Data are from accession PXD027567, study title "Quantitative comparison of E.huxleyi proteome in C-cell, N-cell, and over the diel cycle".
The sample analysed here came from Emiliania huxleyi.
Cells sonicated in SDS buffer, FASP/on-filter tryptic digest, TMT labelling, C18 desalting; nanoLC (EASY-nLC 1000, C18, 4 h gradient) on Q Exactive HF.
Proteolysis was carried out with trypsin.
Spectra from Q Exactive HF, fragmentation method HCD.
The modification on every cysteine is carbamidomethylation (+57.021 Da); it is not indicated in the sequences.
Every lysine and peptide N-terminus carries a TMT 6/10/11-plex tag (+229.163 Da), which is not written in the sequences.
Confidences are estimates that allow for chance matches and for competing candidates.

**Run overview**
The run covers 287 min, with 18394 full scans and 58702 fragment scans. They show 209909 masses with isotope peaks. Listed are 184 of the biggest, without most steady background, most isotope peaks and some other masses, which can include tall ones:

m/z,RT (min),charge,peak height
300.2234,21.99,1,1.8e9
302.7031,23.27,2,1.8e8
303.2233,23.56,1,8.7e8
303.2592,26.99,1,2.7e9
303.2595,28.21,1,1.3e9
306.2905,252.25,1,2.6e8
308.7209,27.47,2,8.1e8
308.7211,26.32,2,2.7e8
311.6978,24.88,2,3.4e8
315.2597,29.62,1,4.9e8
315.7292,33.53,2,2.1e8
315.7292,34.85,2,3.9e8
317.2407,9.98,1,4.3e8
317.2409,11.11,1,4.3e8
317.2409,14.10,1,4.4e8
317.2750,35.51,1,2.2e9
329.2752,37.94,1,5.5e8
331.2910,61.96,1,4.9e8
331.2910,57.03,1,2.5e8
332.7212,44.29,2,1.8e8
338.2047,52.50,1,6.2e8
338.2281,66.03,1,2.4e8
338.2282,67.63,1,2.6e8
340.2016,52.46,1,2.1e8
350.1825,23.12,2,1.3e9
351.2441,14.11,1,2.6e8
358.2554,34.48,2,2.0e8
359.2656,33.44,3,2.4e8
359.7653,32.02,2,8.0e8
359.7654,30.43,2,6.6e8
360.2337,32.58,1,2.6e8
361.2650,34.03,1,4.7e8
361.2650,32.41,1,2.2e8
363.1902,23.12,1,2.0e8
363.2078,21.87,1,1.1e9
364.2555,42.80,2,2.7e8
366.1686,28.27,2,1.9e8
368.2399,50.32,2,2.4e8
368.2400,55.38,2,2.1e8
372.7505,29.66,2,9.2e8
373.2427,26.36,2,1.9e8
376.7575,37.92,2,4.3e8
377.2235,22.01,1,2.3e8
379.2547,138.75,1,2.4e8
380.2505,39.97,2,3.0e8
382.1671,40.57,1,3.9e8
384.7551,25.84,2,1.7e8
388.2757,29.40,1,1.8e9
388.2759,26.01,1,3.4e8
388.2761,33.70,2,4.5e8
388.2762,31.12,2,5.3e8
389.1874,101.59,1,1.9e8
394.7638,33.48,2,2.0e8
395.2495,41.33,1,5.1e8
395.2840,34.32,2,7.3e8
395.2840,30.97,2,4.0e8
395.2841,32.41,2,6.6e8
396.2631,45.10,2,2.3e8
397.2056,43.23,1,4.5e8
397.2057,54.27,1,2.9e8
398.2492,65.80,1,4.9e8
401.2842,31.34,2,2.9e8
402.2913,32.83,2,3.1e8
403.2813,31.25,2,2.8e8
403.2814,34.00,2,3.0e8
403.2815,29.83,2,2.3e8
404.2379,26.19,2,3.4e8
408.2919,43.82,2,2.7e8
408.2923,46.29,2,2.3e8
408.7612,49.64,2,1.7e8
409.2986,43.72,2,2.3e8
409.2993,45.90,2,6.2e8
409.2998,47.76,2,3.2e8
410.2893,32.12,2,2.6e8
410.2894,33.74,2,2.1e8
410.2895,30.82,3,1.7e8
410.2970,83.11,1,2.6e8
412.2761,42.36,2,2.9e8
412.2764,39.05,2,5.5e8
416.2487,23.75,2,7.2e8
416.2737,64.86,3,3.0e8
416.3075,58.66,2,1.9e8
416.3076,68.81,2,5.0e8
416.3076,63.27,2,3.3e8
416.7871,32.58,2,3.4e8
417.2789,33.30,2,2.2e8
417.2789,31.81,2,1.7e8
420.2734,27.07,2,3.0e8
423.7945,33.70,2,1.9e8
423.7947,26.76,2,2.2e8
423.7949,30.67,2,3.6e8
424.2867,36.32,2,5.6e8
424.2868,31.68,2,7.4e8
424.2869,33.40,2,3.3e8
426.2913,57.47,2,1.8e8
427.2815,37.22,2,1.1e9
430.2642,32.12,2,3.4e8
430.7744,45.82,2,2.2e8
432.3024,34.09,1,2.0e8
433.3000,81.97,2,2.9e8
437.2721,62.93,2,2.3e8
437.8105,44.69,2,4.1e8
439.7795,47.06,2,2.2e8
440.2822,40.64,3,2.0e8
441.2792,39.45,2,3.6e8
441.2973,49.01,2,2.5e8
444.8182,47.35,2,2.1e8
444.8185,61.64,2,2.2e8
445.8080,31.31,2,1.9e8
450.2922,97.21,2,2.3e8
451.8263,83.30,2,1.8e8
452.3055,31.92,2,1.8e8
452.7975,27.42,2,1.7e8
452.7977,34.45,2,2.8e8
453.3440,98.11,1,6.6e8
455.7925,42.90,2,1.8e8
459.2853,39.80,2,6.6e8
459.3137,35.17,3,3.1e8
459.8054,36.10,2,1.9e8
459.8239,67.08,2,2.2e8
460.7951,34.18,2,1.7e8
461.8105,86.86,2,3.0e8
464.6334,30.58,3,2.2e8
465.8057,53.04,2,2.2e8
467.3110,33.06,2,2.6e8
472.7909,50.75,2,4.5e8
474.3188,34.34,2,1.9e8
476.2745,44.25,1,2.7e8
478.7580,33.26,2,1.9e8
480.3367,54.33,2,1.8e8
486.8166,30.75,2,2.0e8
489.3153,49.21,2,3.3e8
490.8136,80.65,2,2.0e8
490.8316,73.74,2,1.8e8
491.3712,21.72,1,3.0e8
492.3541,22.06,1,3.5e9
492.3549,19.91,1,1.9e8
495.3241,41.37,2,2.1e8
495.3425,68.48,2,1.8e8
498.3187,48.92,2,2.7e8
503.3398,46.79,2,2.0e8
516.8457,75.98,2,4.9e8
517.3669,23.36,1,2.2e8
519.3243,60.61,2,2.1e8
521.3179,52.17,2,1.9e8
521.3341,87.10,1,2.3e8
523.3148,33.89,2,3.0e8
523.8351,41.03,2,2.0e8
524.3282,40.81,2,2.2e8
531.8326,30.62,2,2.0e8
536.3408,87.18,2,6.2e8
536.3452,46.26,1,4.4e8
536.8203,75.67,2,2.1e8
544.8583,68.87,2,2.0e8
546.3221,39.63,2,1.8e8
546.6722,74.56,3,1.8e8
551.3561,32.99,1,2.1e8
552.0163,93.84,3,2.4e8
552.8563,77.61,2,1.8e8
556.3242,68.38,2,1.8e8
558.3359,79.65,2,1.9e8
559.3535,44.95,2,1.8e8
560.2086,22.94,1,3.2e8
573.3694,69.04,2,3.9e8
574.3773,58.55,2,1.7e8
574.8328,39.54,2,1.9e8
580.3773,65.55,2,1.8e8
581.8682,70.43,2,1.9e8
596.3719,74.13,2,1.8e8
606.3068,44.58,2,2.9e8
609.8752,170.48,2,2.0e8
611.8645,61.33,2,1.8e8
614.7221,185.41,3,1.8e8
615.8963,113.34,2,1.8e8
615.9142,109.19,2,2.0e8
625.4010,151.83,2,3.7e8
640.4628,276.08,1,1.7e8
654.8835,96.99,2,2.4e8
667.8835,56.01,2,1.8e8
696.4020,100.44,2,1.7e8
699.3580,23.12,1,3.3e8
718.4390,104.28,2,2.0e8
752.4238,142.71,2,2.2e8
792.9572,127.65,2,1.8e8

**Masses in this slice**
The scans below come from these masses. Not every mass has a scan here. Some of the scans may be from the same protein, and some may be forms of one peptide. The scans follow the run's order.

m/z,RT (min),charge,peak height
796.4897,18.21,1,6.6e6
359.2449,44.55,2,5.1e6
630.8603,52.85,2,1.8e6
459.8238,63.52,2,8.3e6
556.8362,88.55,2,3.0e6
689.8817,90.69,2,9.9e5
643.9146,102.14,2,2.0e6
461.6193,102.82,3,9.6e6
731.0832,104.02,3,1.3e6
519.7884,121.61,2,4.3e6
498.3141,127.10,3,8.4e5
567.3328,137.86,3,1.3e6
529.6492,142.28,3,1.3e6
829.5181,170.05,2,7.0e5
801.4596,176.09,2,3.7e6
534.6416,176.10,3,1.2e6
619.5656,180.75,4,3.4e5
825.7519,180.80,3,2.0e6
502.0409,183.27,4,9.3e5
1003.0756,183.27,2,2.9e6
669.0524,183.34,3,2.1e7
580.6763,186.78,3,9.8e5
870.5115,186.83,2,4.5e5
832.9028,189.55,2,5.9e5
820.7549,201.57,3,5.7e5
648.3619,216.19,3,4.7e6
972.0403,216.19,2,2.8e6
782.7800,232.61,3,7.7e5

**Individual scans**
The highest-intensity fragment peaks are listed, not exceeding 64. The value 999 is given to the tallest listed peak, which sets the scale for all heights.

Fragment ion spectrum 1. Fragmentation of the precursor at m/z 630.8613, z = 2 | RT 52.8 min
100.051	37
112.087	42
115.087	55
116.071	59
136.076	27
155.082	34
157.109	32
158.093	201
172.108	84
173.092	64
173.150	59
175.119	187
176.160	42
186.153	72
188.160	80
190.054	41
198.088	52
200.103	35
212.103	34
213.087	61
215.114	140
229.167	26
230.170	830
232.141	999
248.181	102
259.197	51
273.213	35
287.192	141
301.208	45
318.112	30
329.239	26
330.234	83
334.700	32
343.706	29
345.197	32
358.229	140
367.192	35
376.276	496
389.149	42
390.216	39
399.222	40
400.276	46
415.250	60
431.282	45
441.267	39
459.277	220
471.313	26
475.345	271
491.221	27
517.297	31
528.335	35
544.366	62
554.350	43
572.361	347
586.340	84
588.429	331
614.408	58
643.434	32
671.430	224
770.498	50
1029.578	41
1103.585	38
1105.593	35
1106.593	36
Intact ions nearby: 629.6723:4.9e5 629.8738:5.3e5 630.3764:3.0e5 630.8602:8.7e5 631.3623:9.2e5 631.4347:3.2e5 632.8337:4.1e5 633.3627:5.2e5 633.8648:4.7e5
Peptide matches:
#1 GATLVVSGDGR (confidence 0.99)
Fragment assignments: 232.141 y2, 230.170 intact tag, 572.361 b4, 671.430 b5, 459.277 b3, 158.093 y1-NH3, 175.119 y1, 287.192 b1, 358.229 b2, 215.114 y2-NH3, 330.234 a2, 173.092 internal AT, 544.366 a4, 259.197 a1, 770.498 b6, 431.282 a3, 554.350 b4-H2O, 112.087 immonium R-NH3, 1029.578 b9, 441.267 b3-H2O, 155.082 internal AT-H2O, 643.434 a5, 157.109 y1-H2O, 491.221 y5

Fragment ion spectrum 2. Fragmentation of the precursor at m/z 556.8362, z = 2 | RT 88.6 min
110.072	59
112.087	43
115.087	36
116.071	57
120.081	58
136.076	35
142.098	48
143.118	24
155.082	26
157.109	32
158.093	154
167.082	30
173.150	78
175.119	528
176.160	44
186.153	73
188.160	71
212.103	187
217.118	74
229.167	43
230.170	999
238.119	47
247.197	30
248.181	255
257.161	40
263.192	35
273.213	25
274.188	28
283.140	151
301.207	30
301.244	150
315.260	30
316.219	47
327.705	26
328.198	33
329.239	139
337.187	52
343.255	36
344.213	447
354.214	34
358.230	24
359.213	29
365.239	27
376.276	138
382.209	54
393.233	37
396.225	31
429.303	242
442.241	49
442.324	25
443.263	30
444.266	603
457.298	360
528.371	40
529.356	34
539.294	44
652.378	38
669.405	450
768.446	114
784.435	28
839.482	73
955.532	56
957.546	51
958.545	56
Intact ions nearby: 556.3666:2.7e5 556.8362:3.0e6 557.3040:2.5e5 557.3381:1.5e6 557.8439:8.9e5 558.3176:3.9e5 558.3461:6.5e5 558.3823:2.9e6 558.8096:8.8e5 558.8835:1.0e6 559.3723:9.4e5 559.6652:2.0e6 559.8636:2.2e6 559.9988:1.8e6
Peptide matches:
#1 VDLPNAVR (confidence 0.70)
#2 other (confidence 0.30)
Fragment assignments: 230.170 intact tag, 444.266 b2, 175.119 y1, 669.405 y6, 158.093 y1-NH3, 283.140 internal PNA, 301.244 a1, 329.239 b1, 768.446 b5, 839.482 b6, 382.209 internal PNAV, 442.241 y4-NH3, 539.294 y5-NH3, 112.087 immonium R-NH3, 257.161 y2-NH3, 652.378 y6-NH3, 529.356 a3, 328.198 y3-NH3, 157.109 y1-H2O, 396.225 internal LPNA, 274.188 y2, 784.435 y7

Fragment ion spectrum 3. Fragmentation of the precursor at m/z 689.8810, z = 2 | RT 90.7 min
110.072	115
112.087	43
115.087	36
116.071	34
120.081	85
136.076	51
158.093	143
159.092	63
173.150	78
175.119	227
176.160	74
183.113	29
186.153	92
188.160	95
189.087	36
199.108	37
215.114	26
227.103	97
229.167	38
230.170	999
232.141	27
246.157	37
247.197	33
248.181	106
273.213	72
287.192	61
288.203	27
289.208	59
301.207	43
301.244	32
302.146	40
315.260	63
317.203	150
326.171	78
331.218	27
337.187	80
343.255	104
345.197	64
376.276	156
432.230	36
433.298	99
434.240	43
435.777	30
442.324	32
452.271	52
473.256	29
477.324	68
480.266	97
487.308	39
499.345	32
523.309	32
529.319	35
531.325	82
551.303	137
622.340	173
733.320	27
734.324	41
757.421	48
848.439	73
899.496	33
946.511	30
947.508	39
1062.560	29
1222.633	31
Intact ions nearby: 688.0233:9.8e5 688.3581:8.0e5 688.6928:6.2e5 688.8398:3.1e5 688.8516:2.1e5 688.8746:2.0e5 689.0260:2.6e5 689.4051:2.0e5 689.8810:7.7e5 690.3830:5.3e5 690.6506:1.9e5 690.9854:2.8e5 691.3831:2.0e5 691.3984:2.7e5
Peptide matches:
#1 SYAAPEVLSGR (confidence 0.99)
Fragment assignments: 230.170 intact tag, 175.119 y1, 622.340 b4, 317.203 b1, 158.093 y1-NH3, 551.303 b3, 480.266 b2, 531.325 y5, 326.171 internal PEV, 848.439 b6, 289.208 a1, 452.271 a2, 136.076 immonium Y, 757.421 y7, 112.087 immonium R-NH3, 302.146 y3-NH3, 947.508 b7, 899.496 y9, 523.309 a3, 1062.560 y10, 232.141 y2, 215.114 y2-NH3

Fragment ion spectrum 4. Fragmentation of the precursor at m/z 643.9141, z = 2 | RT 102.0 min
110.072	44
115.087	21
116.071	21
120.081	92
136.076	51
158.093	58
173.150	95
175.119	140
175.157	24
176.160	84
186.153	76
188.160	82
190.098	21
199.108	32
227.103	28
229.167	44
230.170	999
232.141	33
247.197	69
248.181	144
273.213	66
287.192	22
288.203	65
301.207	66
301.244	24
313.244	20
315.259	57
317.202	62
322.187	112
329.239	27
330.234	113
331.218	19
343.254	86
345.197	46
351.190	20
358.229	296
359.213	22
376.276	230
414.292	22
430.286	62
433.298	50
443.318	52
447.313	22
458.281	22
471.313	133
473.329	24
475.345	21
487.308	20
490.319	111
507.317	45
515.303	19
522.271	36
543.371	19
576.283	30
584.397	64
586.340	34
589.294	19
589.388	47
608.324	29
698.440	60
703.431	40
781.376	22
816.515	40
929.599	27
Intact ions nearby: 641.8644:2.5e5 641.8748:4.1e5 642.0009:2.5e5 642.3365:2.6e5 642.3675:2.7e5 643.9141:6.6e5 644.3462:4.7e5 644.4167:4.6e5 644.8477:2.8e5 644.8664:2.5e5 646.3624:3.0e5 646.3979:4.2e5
Peptide matches:
#1 QILNVGGK (confidence 0.99)
Fragment assignments: 230.170 intact tag, 358.229 b1, 376.276 y1, 471.313 b2, 330.234 a1, 490.319 y3, 584.397 b3, 698.440 b4, 443.318 a2, 433.298 y2, 589.388 y4, 703.431 y5, 816.515 y6, 929.599 y7

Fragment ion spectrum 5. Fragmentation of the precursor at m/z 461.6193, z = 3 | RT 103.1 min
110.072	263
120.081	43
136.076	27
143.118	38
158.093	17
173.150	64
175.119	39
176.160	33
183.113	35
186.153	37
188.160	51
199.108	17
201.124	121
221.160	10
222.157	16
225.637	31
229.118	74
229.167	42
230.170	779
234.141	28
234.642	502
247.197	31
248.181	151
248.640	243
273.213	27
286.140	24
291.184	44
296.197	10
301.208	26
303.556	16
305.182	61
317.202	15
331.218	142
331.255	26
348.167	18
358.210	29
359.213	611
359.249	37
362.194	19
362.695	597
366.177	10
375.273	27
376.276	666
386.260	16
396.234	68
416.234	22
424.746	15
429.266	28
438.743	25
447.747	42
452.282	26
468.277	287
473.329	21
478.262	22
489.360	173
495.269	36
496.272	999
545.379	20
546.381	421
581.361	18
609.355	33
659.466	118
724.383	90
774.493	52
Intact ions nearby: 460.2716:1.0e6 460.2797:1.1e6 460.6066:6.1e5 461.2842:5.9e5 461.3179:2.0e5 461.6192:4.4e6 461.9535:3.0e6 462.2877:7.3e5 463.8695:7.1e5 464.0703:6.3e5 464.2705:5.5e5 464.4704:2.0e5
Peptide matches:
#1 EHIDLGLK (confidence 0.99)
Fragment assignments: 496.272 b2, 230.170 intact tag, 376.276 y1, 359.213 b1, 362.695 b4^2, 546.381 y3, 468.277 a2, 110.072 immonium H, 248.640 b2^2, 489.360 y2, 331.218 a1, 201.124 internal ID-CO, 659.466 y4, 724.383 b4, 229.118 internal ID, 305.182 b3^2, 774.493 y5, 447.747 b6^2, 359.249 y1-NH3, 609.355 b3, 438.743 b6-H2O^2, 286.140 internal DLG, 478.262 b2-H2O, 581.361 a3, 366.177 internal HID

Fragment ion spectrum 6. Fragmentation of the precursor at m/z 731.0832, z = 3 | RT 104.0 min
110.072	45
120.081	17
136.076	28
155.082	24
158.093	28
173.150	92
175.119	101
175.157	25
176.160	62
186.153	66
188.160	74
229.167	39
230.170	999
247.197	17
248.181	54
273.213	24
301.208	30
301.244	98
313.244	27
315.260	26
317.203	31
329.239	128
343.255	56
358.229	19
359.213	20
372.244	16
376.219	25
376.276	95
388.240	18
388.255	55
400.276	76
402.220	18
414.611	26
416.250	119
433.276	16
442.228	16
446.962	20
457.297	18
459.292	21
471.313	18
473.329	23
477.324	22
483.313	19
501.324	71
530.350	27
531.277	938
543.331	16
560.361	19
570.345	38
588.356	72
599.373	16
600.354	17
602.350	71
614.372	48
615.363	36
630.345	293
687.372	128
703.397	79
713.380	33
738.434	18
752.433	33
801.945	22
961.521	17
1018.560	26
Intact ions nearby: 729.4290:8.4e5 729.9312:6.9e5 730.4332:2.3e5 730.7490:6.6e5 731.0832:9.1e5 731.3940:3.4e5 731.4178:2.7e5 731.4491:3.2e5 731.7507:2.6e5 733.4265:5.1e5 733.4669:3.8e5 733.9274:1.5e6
Peptide matches:
#1 VATSPFEGQKPGTSGLR via the M+1 peak (confidence 0.99)
Fragment assignments: 230.170 intact tag, 329.239 b1, 175.119 y1, 301.244 a1, 400.276 b2, 588.356 b4, 501.324 b3, 570.345 b4-H2O, 615.363 y10^2, 752.433 b10^2, 158.093 y1-NH3, 473.329 a3, 801.945 y13^2, 483.313 b3-H2O, 560.361 a4, 961.521 b7, 120.081 immonium F

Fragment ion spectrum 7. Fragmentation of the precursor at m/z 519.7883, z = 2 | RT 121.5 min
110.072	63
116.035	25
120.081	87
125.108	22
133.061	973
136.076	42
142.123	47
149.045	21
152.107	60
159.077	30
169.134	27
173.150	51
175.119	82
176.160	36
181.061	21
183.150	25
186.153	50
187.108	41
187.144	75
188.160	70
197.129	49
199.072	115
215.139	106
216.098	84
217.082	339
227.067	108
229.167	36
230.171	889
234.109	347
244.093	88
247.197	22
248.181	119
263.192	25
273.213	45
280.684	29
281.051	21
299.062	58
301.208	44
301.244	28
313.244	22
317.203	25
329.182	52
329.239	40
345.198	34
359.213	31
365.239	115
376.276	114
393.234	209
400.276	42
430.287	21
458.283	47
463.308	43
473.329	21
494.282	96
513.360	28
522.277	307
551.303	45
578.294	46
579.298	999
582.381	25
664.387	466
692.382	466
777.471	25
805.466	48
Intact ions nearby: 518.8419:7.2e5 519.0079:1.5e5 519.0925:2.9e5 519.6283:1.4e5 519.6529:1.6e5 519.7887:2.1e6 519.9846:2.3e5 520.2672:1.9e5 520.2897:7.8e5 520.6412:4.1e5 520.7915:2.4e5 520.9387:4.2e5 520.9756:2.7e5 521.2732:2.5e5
Peptide matches:
#1 YEGILTN (confidence 0.99)
Fragment assignments: 579.298 b3, 133.061 y1, 230.171 intact tag, 692.382 b4, 664.387 a4, 234.109 y2, 217.082 y2-NH3, 522.277 b2, 393.234 b1, 365.239 a1, 215.139 internal LT, 494.282 a2, 216.098 y2-H2O, 187.144 internal LT-CO, 329.182 y3-H2O, 197.129 internal LT-H2O, 805.466 b5, 551.303 a3, 136.076 immonium Y, 777.471 a5, 116.035 y1-NH3

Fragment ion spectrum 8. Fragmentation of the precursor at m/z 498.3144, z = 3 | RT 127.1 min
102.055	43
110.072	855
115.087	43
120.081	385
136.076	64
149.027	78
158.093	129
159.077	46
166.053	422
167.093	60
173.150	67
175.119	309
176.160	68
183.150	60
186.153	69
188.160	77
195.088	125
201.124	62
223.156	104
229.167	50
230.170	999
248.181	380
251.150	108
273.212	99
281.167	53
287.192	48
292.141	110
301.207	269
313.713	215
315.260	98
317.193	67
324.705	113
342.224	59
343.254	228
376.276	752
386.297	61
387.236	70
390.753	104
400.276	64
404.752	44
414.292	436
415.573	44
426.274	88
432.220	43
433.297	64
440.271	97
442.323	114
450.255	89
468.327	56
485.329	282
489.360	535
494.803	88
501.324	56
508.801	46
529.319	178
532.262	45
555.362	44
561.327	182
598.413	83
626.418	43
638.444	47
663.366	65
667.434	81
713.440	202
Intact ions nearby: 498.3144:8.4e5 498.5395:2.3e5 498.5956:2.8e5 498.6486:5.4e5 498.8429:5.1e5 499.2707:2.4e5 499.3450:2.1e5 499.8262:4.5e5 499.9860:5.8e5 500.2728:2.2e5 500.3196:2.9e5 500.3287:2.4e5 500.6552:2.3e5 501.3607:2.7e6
Peptide matches:
#1 ALALDPGHLK (confidence 0.99)
Fragment assignments: 230.170 intact tag, 110.072 immonium H, 376.276 y1, 489.360 y2, 414.292 b2, 485.329 b3, 301.207 b1, 313.713 y3^2, 713.440 b5, 292.141 internal PGH, 390.753 y5^2, 273.212 a1, 598.413 b4, 386.297 a2, 342.224 y4^2, 626.418 y3

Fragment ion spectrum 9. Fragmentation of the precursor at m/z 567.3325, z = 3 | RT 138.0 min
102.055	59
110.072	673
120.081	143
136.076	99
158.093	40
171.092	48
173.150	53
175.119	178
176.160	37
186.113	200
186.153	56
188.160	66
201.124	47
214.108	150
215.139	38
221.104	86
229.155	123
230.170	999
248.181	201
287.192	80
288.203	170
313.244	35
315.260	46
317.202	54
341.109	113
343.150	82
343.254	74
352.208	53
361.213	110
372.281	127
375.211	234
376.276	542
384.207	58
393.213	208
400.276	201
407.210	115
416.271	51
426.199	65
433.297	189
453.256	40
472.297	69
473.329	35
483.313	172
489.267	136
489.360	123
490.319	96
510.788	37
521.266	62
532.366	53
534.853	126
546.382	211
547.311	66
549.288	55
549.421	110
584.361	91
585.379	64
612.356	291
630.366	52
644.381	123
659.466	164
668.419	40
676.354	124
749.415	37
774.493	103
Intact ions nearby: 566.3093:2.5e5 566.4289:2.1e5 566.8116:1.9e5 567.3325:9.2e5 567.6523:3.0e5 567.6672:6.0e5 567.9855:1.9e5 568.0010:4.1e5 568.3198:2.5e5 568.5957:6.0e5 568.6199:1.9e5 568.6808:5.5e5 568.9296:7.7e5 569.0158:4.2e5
Compared with scan 5, this peptide measures about 317.14 Da heavier. Shared peaks include scan 5's y1, y2, y3, y4 and y5. Shifted by that mass, divided by the ion's charge: scan 5's b1 to 676.354 (b4 here), b2^2 to 407.210 (b5^2 here), b4^2 to 521.266 (b7^2 here).
Peptide matches:
#1 GIM(+15.99)EHIDLGLK (confidence 0.99)
Fragment assignments: 230.170 intact tag, 110.072 immonium H, 376.276 y1, 612.356 b4-CH4SO, 546.382 y3, 400.276 b2, 483.313 b3-CH4SO, 659.466 y4, 372.281 a2, 676.354 b4, 489.360 y2, 407.210 b5^2, 774.493 y5, 287.192 b1, 547.311 b3, 521.266 b7^2, 102.055 immonium E, 749.415 b5-CH4SO

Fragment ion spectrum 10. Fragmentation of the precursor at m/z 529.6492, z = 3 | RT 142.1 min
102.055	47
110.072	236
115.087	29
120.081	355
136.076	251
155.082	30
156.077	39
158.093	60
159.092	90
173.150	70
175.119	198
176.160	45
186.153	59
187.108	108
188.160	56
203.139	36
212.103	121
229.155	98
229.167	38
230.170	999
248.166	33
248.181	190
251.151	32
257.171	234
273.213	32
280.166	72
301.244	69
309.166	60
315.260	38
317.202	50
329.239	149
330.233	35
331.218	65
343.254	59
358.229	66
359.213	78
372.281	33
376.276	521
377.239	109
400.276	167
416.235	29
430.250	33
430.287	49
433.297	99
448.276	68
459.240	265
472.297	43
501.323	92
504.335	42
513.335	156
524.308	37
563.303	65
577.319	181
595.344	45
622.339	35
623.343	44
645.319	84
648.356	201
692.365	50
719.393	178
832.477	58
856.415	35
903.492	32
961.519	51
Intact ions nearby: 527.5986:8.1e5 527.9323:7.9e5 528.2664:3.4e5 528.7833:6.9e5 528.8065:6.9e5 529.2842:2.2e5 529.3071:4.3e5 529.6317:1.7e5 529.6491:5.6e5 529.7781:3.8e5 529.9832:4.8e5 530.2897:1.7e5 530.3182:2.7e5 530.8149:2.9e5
Peptide matches:
#1 FAEAALELHK (confidence 0.99)
Fragment assignments: 230.170 intact tag, 376.276 y1, 120.081 immonium F, 110.072 immonium H, 257.171 y2^2, 648.356 b4, 577.319 b3, 719.393 b5, 513.335 y2, 377.239 b1, 448.276 b2, 832.477 b6, 961.519 b7, 102.055 immonium E

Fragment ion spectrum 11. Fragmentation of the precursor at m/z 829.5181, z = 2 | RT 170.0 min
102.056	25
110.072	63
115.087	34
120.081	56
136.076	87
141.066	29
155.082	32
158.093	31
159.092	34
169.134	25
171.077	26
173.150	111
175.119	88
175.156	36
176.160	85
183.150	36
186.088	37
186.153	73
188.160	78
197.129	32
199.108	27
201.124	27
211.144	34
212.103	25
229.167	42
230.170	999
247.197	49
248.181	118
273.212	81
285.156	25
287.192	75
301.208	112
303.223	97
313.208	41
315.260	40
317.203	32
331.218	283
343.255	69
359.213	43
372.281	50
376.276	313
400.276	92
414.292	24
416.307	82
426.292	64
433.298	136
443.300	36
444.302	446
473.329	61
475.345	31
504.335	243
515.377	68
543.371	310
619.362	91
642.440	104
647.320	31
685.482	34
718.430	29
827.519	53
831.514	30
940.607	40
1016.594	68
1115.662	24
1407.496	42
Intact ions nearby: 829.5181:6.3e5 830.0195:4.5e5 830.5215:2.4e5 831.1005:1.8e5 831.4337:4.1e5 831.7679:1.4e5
Peptide matches: no confident match

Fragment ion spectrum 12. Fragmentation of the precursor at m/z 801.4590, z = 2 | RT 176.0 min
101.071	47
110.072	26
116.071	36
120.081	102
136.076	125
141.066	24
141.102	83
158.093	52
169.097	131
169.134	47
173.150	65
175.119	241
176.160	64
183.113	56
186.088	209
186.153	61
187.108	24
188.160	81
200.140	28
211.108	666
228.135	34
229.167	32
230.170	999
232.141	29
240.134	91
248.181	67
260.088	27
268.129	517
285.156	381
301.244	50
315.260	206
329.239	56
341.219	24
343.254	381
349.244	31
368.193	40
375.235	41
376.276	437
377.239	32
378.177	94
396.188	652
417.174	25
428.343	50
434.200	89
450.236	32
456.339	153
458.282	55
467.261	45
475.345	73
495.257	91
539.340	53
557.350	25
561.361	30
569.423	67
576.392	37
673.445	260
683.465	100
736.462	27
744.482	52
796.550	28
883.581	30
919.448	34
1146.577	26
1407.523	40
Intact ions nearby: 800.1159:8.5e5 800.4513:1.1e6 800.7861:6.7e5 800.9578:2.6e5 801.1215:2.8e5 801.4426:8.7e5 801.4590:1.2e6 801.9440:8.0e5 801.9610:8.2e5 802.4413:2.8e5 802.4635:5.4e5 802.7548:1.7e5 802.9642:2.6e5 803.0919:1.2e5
Peptide matches:
#1 LILNISVGESGDR (confidence 0.99)
Fragment assignments: 230.170 intact tag, 343.254 b1, 175.119 y1, 315.260 a1, 456.339 b2, 683.465 b4, 434.200 y4, 569.423 b3, 158.093 y1-NH3, 428.343 a2, 919.448 y9, 883.581 b6, 796.550 b5, 1146.577 y11, 417.174 y4-NH3

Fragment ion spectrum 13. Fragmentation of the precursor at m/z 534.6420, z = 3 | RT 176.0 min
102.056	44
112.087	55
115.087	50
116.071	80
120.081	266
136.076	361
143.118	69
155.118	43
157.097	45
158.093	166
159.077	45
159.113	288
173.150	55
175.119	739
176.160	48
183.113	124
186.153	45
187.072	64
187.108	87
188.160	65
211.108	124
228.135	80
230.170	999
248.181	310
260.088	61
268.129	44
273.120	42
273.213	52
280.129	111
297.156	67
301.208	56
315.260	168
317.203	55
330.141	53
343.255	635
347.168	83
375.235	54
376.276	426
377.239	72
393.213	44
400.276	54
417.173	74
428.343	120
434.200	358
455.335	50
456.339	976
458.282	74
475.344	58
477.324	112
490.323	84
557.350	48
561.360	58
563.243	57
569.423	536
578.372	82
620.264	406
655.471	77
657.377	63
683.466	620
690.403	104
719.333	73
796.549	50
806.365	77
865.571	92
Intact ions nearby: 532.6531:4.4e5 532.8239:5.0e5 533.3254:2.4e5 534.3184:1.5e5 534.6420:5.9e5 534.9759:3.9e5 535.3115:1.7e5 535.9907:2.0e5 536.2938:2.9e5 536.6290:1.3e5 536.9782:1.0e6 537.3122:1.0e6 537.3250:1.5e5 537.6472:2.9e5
Same neutral mass as scan 12, in a different charge state and at about the same time. Shared peaks include that scan's b1, b2, b3, b4, b5, y1 and y4.
Peptide matches:
#1 LILNISVGESGDR (confidence 0.99)
Fragment assignments: 230.170 intact tag, 456.339 b2, 175.119 y1, 343.255 b1, 683.466 b4, 569.423 b3, 620.264 y6, 434.200 y4, 159.113 internal SV-CO, 315.260 a1, 158.093 y1-NH3, 428.343 a2, 865.571 b6-H2O, 187.108 internal SV, 347.168 y3, 228.135 internal LN, 655.471 a4, 806.365 y8, 417.173 y4-NH3, 719.333 y7, 187.072 internal GE, 260.088 internal SGD, 563.243 y5, 112.087 immonium R-NH3, 330.141 y3-NH3, 796.549 b5, 157.097 internal VG, 159.077 internal GE-CO, 102.056 immonium E, 273.120 y2-NH3

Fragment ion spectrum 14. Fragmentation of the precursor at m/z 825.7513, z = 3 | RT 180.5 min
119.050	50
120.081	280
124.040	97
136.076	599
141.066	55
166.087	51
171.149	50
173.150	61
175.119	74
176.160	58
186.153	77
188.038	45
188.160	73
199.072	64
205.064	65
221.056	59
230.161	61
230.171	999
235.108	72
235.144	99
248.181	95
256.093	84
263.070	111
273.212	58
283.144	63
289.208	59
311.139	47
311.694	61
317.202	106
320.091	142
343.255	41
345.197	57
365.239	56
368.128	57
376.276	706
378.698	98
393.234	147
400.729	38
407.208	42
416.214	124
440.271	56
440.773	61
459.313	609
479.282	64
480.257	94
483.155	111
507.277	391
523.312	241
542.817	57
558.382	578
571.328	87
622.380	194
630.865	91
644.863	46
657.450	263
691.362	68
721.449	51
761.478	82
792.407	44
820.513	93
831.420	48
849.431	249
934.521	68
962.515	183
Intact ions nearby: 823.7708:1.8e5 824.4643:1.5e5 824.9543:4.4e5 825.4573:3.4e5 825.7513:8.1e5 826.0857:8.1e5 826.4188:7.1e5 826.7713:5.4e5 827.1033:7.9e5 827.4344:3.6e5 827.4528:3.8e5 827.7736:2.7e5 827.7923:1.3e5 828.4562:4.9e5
Peptide matches:
#1 YNPSTGIYGM(+15.99)DFYVVM(+15.99)K (confidence 0.99)
Fragment assignments: 230.171 intact tag, 376.276 y1, 459.313 y2-CH4SO, 136.076 immonium Y, 558.382 y3-CH4SO, 507.277 b2, 120.081 immonium F, 657.450 y4-CH4SO, 849.431 b6, 523.312 y2, 622.380 y3, 962.515 b7, 393.234 b1, 320.091 internal GM(+15.99)D, 483.155 internal YGM(+15.99)D, 820.513 y5-CH4SO, 934.521 a7, 691.362 b4, 479.282 a2, 311.694 y3^2, 368.128 internal YGM(+15.99), 365.239 a1, 721.449 y4, 831.420 b6-H2O, 792.407 b5

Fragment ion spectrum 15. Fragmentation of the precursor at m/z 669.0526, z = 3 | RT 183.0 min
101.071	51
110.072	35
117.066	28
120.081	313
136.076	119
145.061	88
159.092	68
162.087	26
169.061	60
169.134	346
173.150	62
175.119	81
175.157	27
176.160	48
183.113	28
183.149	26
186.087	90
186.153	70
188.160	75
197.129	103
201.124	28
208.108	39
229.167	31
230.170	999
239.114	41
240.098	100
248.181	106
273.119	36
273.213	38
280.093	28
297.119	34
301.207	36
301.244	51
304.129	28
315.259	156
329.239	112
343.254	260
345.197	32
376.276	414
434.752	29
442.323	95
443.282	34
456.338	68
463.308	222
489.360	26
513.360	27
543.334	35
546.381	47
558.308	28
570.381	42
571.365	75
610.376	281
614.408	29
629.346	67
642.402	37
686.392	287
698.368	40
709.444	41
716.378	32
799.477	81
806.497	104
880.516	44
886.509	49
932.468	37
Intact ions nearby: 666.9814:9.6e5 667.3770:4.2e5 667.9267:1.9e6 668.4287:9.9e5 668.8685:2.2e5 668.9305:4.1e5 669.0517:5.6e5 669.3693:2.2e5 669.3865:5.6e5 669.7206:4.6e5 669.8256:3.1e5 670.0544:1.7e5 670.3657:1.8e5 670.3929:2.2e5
Peptide matches:
#1 VLEDLSGQQPVFSK (confidence 0.99)
Fragment assignments: 230.170 intact tag, 376.276 y1, 120.081 immonium F, 686.392 b4, 610.376 y3, 463.308 y2, 329.239 b1, 806.497 y5, 442.323 b2, 799.477 b5, 571.365 b3, 101.071 immonium Q, 301.244 a1, 886.509 b6, 709.444 y4, 273.119 internal SGQ

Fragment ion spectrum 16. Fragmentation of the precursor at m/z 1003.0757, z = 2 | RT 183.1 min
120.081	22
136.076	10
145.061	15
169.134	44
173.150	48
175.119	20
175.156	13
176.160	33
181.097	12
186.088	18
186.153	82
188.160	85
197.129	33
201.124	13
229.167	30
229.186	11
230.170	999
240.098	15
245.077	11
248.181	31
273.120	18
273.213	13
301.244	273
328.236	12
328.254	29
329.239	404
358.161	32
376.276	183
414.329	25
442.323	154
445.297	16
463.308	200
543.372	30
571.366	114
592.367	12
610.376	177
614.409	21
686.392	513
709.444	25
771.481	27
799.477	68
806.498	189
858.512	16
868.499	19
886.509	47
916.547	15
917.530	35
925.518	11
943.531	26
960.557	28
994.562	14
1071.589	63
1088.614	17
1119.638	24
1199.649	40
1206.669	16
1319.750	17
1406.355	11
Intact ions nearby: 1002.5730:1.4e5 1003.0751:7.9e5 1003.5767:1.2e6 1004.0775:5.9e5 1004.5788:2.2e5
Same neutral mass as scan 15, at another charge and at about the same time. The peaks in common include that scan's b4, b5, b6, y1, y2, y3, y4 and y5.
Peptide matches:
#1 VLEDLSGQQPVFSK (confidence 0.99)
Fragment assignments: 230.170 intact tag, 686.392 b4, 329.239 b1, 301.244 a1, 463.308 y2, 806.498 y5, 376.276 y1, 610.376 y3, 442.323 b2, 571.366 b3, 799.477 b5, 1071.589 b8, 886.509 b6, 169.134 internal PV-CO, 1199.649 b9, 917.530 y6-NH3, 197.129 internal PV, 358.161 internal LED, 543.372 a3, 771.481 a5, 943.531 b7, 414.329 a2, 709.444 y4, 1119.638 y8, 120.081 immonium F, 868.499 b6-H2O, 186.088 internal GQ, 273.120 internal SGQ, 1319.750 y10, 1206.669 y9, 445.297 y2-H2O, 858.512 a6, 916.547 y6-H2O, 145.061 internal SG, 994.562 precursor-NH3^2, 201.124 internal LS, 592.367 y3-H2O, 925.518 b7-H2O, 245.077 internal ED

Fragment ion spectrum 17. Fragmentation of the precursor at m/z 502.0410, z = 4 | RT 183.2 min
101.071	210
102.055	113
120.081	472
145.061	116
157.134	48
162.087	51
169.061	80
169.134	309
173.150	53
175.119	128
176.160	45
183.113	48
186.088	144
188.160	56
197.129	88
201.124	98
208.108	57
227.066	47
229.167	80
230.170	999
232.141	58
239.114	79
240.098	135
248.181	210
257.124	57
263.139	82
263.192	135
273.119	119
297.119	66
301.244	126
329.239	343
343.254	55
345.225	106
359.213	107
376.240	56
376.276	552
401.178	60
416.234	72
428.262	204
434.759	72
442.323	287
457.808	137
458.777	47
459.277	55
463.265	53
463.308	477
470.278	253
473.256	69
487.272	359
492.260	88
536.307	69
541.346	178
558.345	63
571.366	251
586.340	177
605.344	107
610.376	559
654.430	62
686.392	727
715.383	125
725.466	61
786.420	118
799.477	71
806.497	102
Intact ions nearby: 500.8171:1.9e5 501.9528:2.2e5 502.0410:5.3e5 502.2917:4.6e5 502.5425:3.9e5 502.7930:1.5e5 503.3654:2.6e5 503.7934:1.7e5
Same neutral mass as scan 15, at another charge and at about the same time. The peaks in common include scan 15's b2, b3, b4, b5, y1, y2, y3 and y5.
Peptide matches:
#1 VLEDLSGQQPVFSK (confidence 0.99)
Fragment assignments: 230.170 intact tag, 686.392 b4, 610.376 y3, 376.276 y1, 463.308 y2, 120.081 immonium F, 329.239 b1, 442.323 b2, 571.366 b3, 101.071 immonium Q, 301.244 a1, 273.119 internal SGQ, 102.055 immonium E, 806.497 y5, 799.477 b5, 401.178 internal SGQQ, 459.277 y6-H2O^2 iso1, 458.777 y6-H2O^2

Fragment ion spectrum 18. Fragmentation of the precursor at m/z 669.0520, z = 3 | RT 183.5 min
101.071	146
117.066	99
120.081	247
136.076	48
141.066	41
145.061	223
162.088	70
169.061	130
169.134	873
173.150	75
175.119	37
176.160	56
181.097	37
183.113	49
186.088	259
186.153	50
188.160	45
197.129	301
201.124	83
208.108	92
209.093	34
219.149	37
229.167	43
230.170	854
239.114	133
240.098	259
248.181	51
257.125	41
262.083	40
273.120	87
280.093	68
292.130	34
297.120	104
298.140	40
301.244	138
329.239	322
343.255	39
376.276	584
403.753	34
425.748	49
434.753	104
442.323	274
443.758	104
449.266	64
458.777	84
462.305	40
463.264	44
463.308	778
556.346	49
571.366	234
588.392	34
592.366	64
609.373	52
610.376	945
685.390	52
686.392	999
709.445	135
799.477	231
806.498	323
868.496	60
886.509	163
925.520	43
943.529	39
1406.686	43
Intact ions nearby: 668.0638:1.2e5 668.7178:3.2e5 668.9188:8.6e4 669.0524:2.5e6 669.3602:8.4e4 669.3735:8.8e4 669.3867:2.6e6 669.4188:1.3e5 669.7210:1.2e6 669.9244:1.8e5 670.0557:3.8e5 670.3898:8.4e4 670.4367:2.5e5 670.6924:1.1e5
The same neutral mass as scan 17, in a different charge state and at about the same time. Shared peaks include that scan's b2, b3, b4, b5, y1, y2, y3 and y5.
Peptide matches:
#1 VLEDLSGQQPVFSK (confidence 0.99)
Fragment assignments: 686.392 b4, 610.376 y3, 169.134 internal PV-CO, 230.170 intact tag, 463.308 y2, 376.276 y1, 806.498 y5, 329.239 b1, 197.129 internal PV, 442.323 b2, 186.088 internal GQ, 120.081 immonium F, 571.366 b3, 799.477 b5, 145.061 internal SG, 886.509 b6, 101.071 immonium Q, 301.244 a1, 709.445 y4, 117.066 internal SG-CO, 273.120 internal SGQ, 458.777 y6-H2O^2, 201.124 internal LS, 592.366 y3-H2O, 868.496 b6-H2O, 183.113 internal LS-H2O, 925.520 b7-H2O, 257.125 internal QQ, 943.529 b7, 403.753 y5^2

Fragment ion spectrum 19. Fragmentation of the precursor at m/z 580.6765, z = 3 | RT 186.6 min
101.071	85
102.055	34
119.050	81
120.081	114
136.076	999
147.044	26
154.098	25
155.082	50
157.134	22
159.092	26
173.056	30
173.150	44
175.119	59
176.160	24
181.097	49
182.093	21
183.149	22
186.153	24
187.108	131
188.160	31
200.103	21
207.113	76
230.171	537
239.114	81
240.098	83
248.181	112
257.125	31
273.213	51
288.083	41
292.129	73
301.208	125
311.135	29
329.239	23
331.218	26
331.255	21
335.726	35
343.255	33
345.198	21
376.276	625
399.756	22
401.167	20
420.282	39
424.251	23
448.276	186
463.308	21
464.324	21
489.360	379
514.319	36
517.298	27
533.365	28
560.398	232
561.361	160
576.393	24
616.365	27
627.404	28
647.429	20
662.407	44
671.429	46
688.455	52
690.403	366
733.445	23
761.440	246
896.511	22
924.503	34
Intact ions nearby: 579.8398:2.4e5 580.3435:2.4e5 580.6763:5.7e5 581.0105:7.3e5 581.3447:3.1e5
Peptide matches:
#1 AFLEAYQQALK (confidence 0.99)
Fragment assignments: 136.076 immonium Y, 376.276 y1, 230.171 intact tag, 489.360 y2, 690.403 b4, 761.440 b5, 560.398 y3, 448.276 b2, 561.361 b3, 301.208 b1, 120.081 immonium F, 101.071 immonium Q, 292.129 internal YQ, 688.455 y4, 273.213 a1, 671.429 y4-NH3, 662.407 a4, 420.282 a2, 102.055 immonium E, 924.503 b6, 257.125 internal QQ, 533.365 a3, 517.298 y7-NH3^2, 733.445 a5, 896.511 a6, 200.103 internal QA

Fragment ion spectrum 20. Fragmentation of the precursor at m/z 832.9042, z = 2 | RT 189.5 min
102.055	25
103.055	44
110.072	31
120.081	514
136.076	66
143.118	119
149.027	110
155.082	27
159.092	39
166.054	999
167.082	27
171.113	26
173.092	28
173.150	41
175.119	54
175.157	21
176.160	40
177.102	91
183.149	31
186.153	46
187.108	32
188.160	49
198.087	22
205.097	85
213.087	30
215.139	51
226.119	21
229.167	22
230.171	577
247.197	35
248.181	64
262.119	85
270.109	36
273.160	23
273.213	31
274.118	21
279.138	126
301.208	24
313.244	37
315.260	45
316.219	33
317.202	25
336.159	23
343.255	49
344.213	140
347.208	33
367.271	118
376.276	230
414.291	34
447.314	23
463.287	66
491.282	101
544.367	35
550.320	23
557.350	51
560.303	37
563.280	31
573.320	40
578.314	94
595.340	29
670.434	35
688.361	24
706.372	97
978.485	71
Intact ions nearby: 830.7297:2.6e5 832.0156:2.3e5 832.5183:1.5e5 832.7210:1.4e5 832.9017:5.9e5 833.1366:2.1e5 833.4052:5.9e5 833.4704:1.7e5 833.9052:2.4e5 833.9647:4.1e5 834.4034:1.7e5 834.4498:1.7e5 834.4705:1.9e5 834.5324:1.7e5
Peptide matches:
#1 NFSQTGNFGFGIM(+15.99) (confidence 0.99)
Fragment assignments: 166.054 y1, 230.171 intact tag, 120.081 immonium F, 344.213 b1, 279.138 y2, 143.118 internal GI-CO, 491.282 b2, 706.372 b4, 578.314 b3, 177.102 internal FG-CO, 205.097 internal FG, 262.119 internal NF, 978.485 b7, 463.287 a2, 215.139 y2-CH4SO, 560.303 b3-H2O, 316.219 a1, 171.113 internal GI, 102.055 y1-CH4SO, 688.361 b4-H2O, 336.159 y3, 550.320 a3

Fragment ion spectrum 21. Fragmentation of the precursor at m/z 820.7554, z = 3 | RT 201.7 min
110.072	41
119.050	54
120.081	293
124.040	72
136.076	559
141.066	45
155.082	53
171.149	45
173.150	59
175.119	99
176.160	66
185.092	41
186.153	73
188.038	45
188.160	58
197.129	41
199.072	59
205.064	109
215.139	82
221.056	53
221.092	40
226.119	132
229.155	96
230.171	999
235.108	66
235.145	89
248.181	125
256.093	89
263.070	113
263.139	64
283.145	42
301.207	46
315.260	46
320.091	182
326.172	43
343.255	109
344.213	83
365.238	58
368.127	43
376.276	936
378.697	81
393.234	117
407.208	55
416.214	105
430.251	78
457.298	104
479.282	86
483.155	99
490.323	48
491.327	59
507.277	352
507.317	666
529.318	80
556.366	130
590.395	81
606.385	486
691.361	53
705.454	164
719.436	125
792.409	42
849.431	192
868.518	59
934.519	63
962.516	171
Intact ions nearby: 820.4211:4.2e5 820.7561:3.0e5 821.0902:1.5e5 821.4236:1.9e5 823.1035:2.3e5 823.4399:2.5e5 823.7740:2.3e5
Peptide matches:
#1 YNPSTGIYGM(+15.99)DFYVVMK via the M+1 peak (confidence 0.99)
Fragment assignments: 230.171 intact tag, 376.276 y1, 507.317 y2, 136.076 immonium Y, 606.385 y3, 507.277 b2, 120.081 immonium F, 849.431 b6, 320.091 internal GM(+15.99)D, 962.516 b7, 705.454 y4, 393.234 b1, 263.070 internal M(+15.99)D, 205.064 internal GM(+15.99), 483.155 internal YGM(+15.99)D, 235.145 internal YV-CO, 479.282 a2, 263.139 internal YV, 934.519 a7, 868.518 y5, 365.238 a1, 691.361 b4, 368.127 internal YGM(+15.99), 792.409 b5, 185.092 internal PS, 221.092 internal YG

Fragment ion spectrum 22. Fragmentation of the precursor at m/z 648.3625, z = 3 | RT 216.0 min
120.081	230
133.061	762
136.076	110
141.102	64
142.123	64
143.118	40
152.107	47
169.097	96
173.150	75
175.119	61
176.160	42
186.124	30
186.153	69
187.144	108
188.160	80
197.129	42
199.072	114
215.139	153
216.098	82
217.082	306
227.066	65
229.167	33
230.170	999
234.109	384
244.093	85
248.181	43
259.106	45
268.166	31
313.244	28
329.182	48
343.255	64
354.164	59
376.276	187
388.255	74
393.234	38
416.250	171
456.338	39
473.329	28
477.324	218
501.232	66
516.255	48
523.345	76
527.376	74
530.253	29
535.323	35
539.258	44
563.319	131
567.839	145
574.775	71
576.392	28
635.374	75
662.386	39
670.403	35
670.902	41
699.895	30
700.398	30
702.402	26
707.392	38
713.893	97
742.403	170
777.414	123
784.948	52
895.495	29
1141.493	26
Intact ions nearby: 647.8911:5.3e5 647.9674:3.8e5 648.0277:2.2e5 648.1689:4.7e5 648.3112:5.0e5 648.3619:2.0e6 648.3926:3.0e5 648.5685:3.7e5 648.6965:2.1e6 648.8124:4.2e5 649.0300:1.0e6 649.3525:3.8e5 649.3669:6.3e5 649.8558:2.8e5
Peptide matches:
#1 WFVDKYEGILTN (confidence 0.99)
Fragment assignments: 230.170 intact tag, 133.061 y1, 234.109 y2, 217.082 y2-NH3, 120.081 immonium F, 416.250 b1, 742.403 b8^2, 215.139 internal LT, 567.839 b5^2, 563.319 b2, 777.414 b4, 136.076 immonium Y, 187.144 internal LT-CO, 713.893 b7^2, 216.098 y2-H2O, 388.255 a1, 329.182 y3-H2O, 197.129 internal LT-H2O, 662.386 b3, 707.392 internal KYEG, 535.323 a2

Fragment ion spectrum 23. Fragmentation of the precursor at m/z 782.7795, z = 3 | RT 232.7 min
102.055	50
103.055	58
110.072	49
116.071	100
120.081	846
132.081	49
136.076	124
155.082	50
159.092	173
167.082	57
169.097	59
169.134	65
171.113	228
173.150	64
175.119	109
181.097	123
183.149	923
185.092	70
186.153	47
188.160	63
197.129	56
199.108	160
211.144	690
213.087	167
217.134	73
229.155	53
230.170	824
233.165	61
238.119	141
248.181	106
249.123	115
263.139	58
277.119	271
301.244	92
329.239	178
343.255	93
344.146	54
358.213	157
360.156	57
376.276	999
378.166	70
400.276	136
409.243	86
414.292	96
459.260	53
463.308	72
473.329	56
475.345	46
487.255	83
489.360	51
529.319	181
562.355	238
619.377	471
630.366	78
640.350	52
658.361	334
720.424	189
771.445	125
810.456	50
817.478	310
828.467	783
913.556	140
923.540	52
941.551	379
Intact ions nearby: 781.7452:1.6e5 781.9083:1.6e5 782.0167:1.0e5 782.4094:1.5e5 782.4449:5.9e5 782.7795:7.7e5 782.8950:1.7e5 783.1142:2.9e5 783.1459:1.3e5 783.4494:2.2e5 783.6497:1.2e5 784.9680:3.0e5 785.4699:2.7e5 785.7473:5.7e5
Peptide matches:
#1 VAEELGLPLFETPTGWK via the M+1 peak (confidence 0.99)
Fragment assignments: 376.276 y1, 183.149 internal LP-CO, 120.081 immonium F, 230.170 intact tag, 828.467 b6, 211.144 internal LP, 619.377 y3, 941.551 b7, 658.361 b4, 817.478 y5, 277.119 internal FE, 562.355 y2, 171.113 internal LG, 720.424 y4, 529.319 b3, 329.239 b1, 159.092 immonium W, 199.108 internal TP, 358.213 internal PLF, 913.556 a7, 400.276 b2, 771.445 b5, 181.097 internal TP-H2O, 249.123 internal FE-CO, 301.244 a1, 409.243 y5^2, 487.255 internal PLFE, 630.366 a4, 378.166 internal FET, 360.156 internal FET-H2O, 923.540 b7-H2O, 640.350 b4-H2O, 810.456 b6-H2O, 102.055 immonium E

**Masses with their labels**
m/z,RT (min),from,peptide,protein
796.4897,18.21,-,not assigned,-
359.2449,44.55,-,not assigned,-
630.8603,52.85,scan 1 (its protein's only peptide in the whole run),GATLVVSGDGR,"phosphoglucomutase (alpha-D-glucose-1,6-bisphosphate-dependent) (R1ED44) (rests on one peptide)"
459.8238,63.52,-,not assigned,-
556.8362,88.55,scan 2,VDLPNAVR (uncertain),"Sar1b, if the peptide is right"
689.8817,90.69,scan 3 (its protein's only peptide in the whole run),SYAAPEVLSGR,Protein kinase domain-containing protein (R1EJ58) (rests on one peptide)
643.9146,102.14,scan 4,QILNVGGK,Mitochondrial import inner membrane translocase subunit TIM16 (R1BIC3)
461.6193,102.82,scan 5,EHIDLGLK,"50S ribosomal protein L5, chloroplastic (A0A7S3S9A7)"
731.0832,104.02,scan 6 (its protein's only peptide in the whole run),VATSPFEGQKPGTSGLR via the M+1 peak,"phosphoglucomutase (alpha-D-glucose-1,6-bisphosphate-dependent) (R1ED44) (rests on one peptide)"
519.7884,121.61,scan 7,YEGILTN,"50S ribosomal protein L5, chloroplastic (A0A7S3S9A7)"
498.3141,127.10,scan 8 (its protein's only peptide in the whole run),ALALDPGHLK,Uncharacterized protein (R1CIG1) (rests on one peptide)
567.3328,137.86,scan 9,GIM(+15.99)EHIDLGLK,"50S ribosomal protein L5, chloroplastic (A0A7S3S9A7)"
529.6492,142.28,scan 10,FAEAALELHK,Sar1b
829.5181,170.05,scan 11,not assigned,-
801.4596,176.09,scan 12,LILNISVGESGDR,"50S ribosomal protein L5, chloroplastic (A0A7S3S9A7)"
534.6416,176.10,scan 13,LILNISVGESGDR,"50S ribosomal protein L5, chloroplastic (A0A7S3S9A7)"
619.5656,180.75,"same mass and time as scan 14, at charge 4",YNPSTGIYGM(+15.99)DFYVVM(+15.99)K,"50S ribosomal protein L5, chloroplastic (A0A7S3S9A7)"
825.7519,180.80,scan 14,YNPSTGIYGM(+15.99)DFYVVM(+15.99)K,"50S ribosomal protein L5, chloroplastic (A0A7S3S9A7)"
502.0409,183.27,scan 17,VLEDLSGQQPVFSK,"50S ribosomal protein L5, chloroplastic (A0A7S3S9A7)"
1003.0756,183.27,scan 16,VLEDLSGQQPVFSK,"50S ribosomal protein L5, chloroplastic (A0A7S3S9A7)"
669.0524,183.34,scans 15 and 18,VLEDLSGQQPVFSK,"50S ribosomal protein L5, chloroplastic (A0A7S3S9A7)"
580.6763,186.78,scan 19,AFLEAYQQALK,Mitochondrial import inner membrane translocase subunit TIM16 (R1BIC3)
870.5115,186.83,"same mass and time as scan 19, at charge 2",AFLEAYQQALK,Mitochondrial import inner membrane translocase subunit TIM16 (R1BIC3)
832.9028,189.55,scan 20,NFSQTGNFGFGIM(+15.99),"50S ribosomal protein L5, chloroplastic (A0A7S3S9A7)"
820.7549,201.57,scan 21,YNPSTGIYGM(+15.99)DFYVVMK via the M+1 peak,"50S ribosomal protein L5, chloroplastic (A0A7S3S9A7)"
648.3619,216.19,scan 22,WFVDKYEGILTN,"50S ribosomal protein L5, chloroplastic (A0A7S3S9A7)"
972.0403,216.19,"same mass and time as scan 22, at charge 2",WFVDKYEGILTN,"50S ribosomal protein L5, chloroplastic (A0A7S3S9A7)"
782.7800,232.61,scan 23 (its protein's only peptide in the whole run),VAEELGLPLFETPTGWK via the M+1 peak,"phosphoglucomutase (alpha-D-glucose-1,6-bisphosphate-dependent) (R1ED44) (rests on one peptide)"

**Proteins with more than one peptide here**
- Scans 1, 6 and 23: 3 peptides of phosphoglucomutase (alpha-D-glucose-1,6-bisphosphate-dependent) (PGM_PMM, R1ED44). These scans cover residues 67-83, 113-123 and 426-442 of its 664 residues.
- Scans 4 and 19: 2 peptides of Mitochondrial import inner membrane translocase subunit TIM16 (EMIHUDRAFT_198017, R1BIC3). These scans cover residues 66-76 and 101-108 of its 191 residues.
- Scans 5, 7, 9, 12, 13, 14, 15, 16, 17, 18, 20, 21 and 22: 8 peptides of 50S ribosomal protein L5, chloroplastic (EHUX00137_LOCUS16569, A0A7S3S9A7). These scans cover residues 37-49, 56-69, 115-152 and 183-194 of its 194 residues.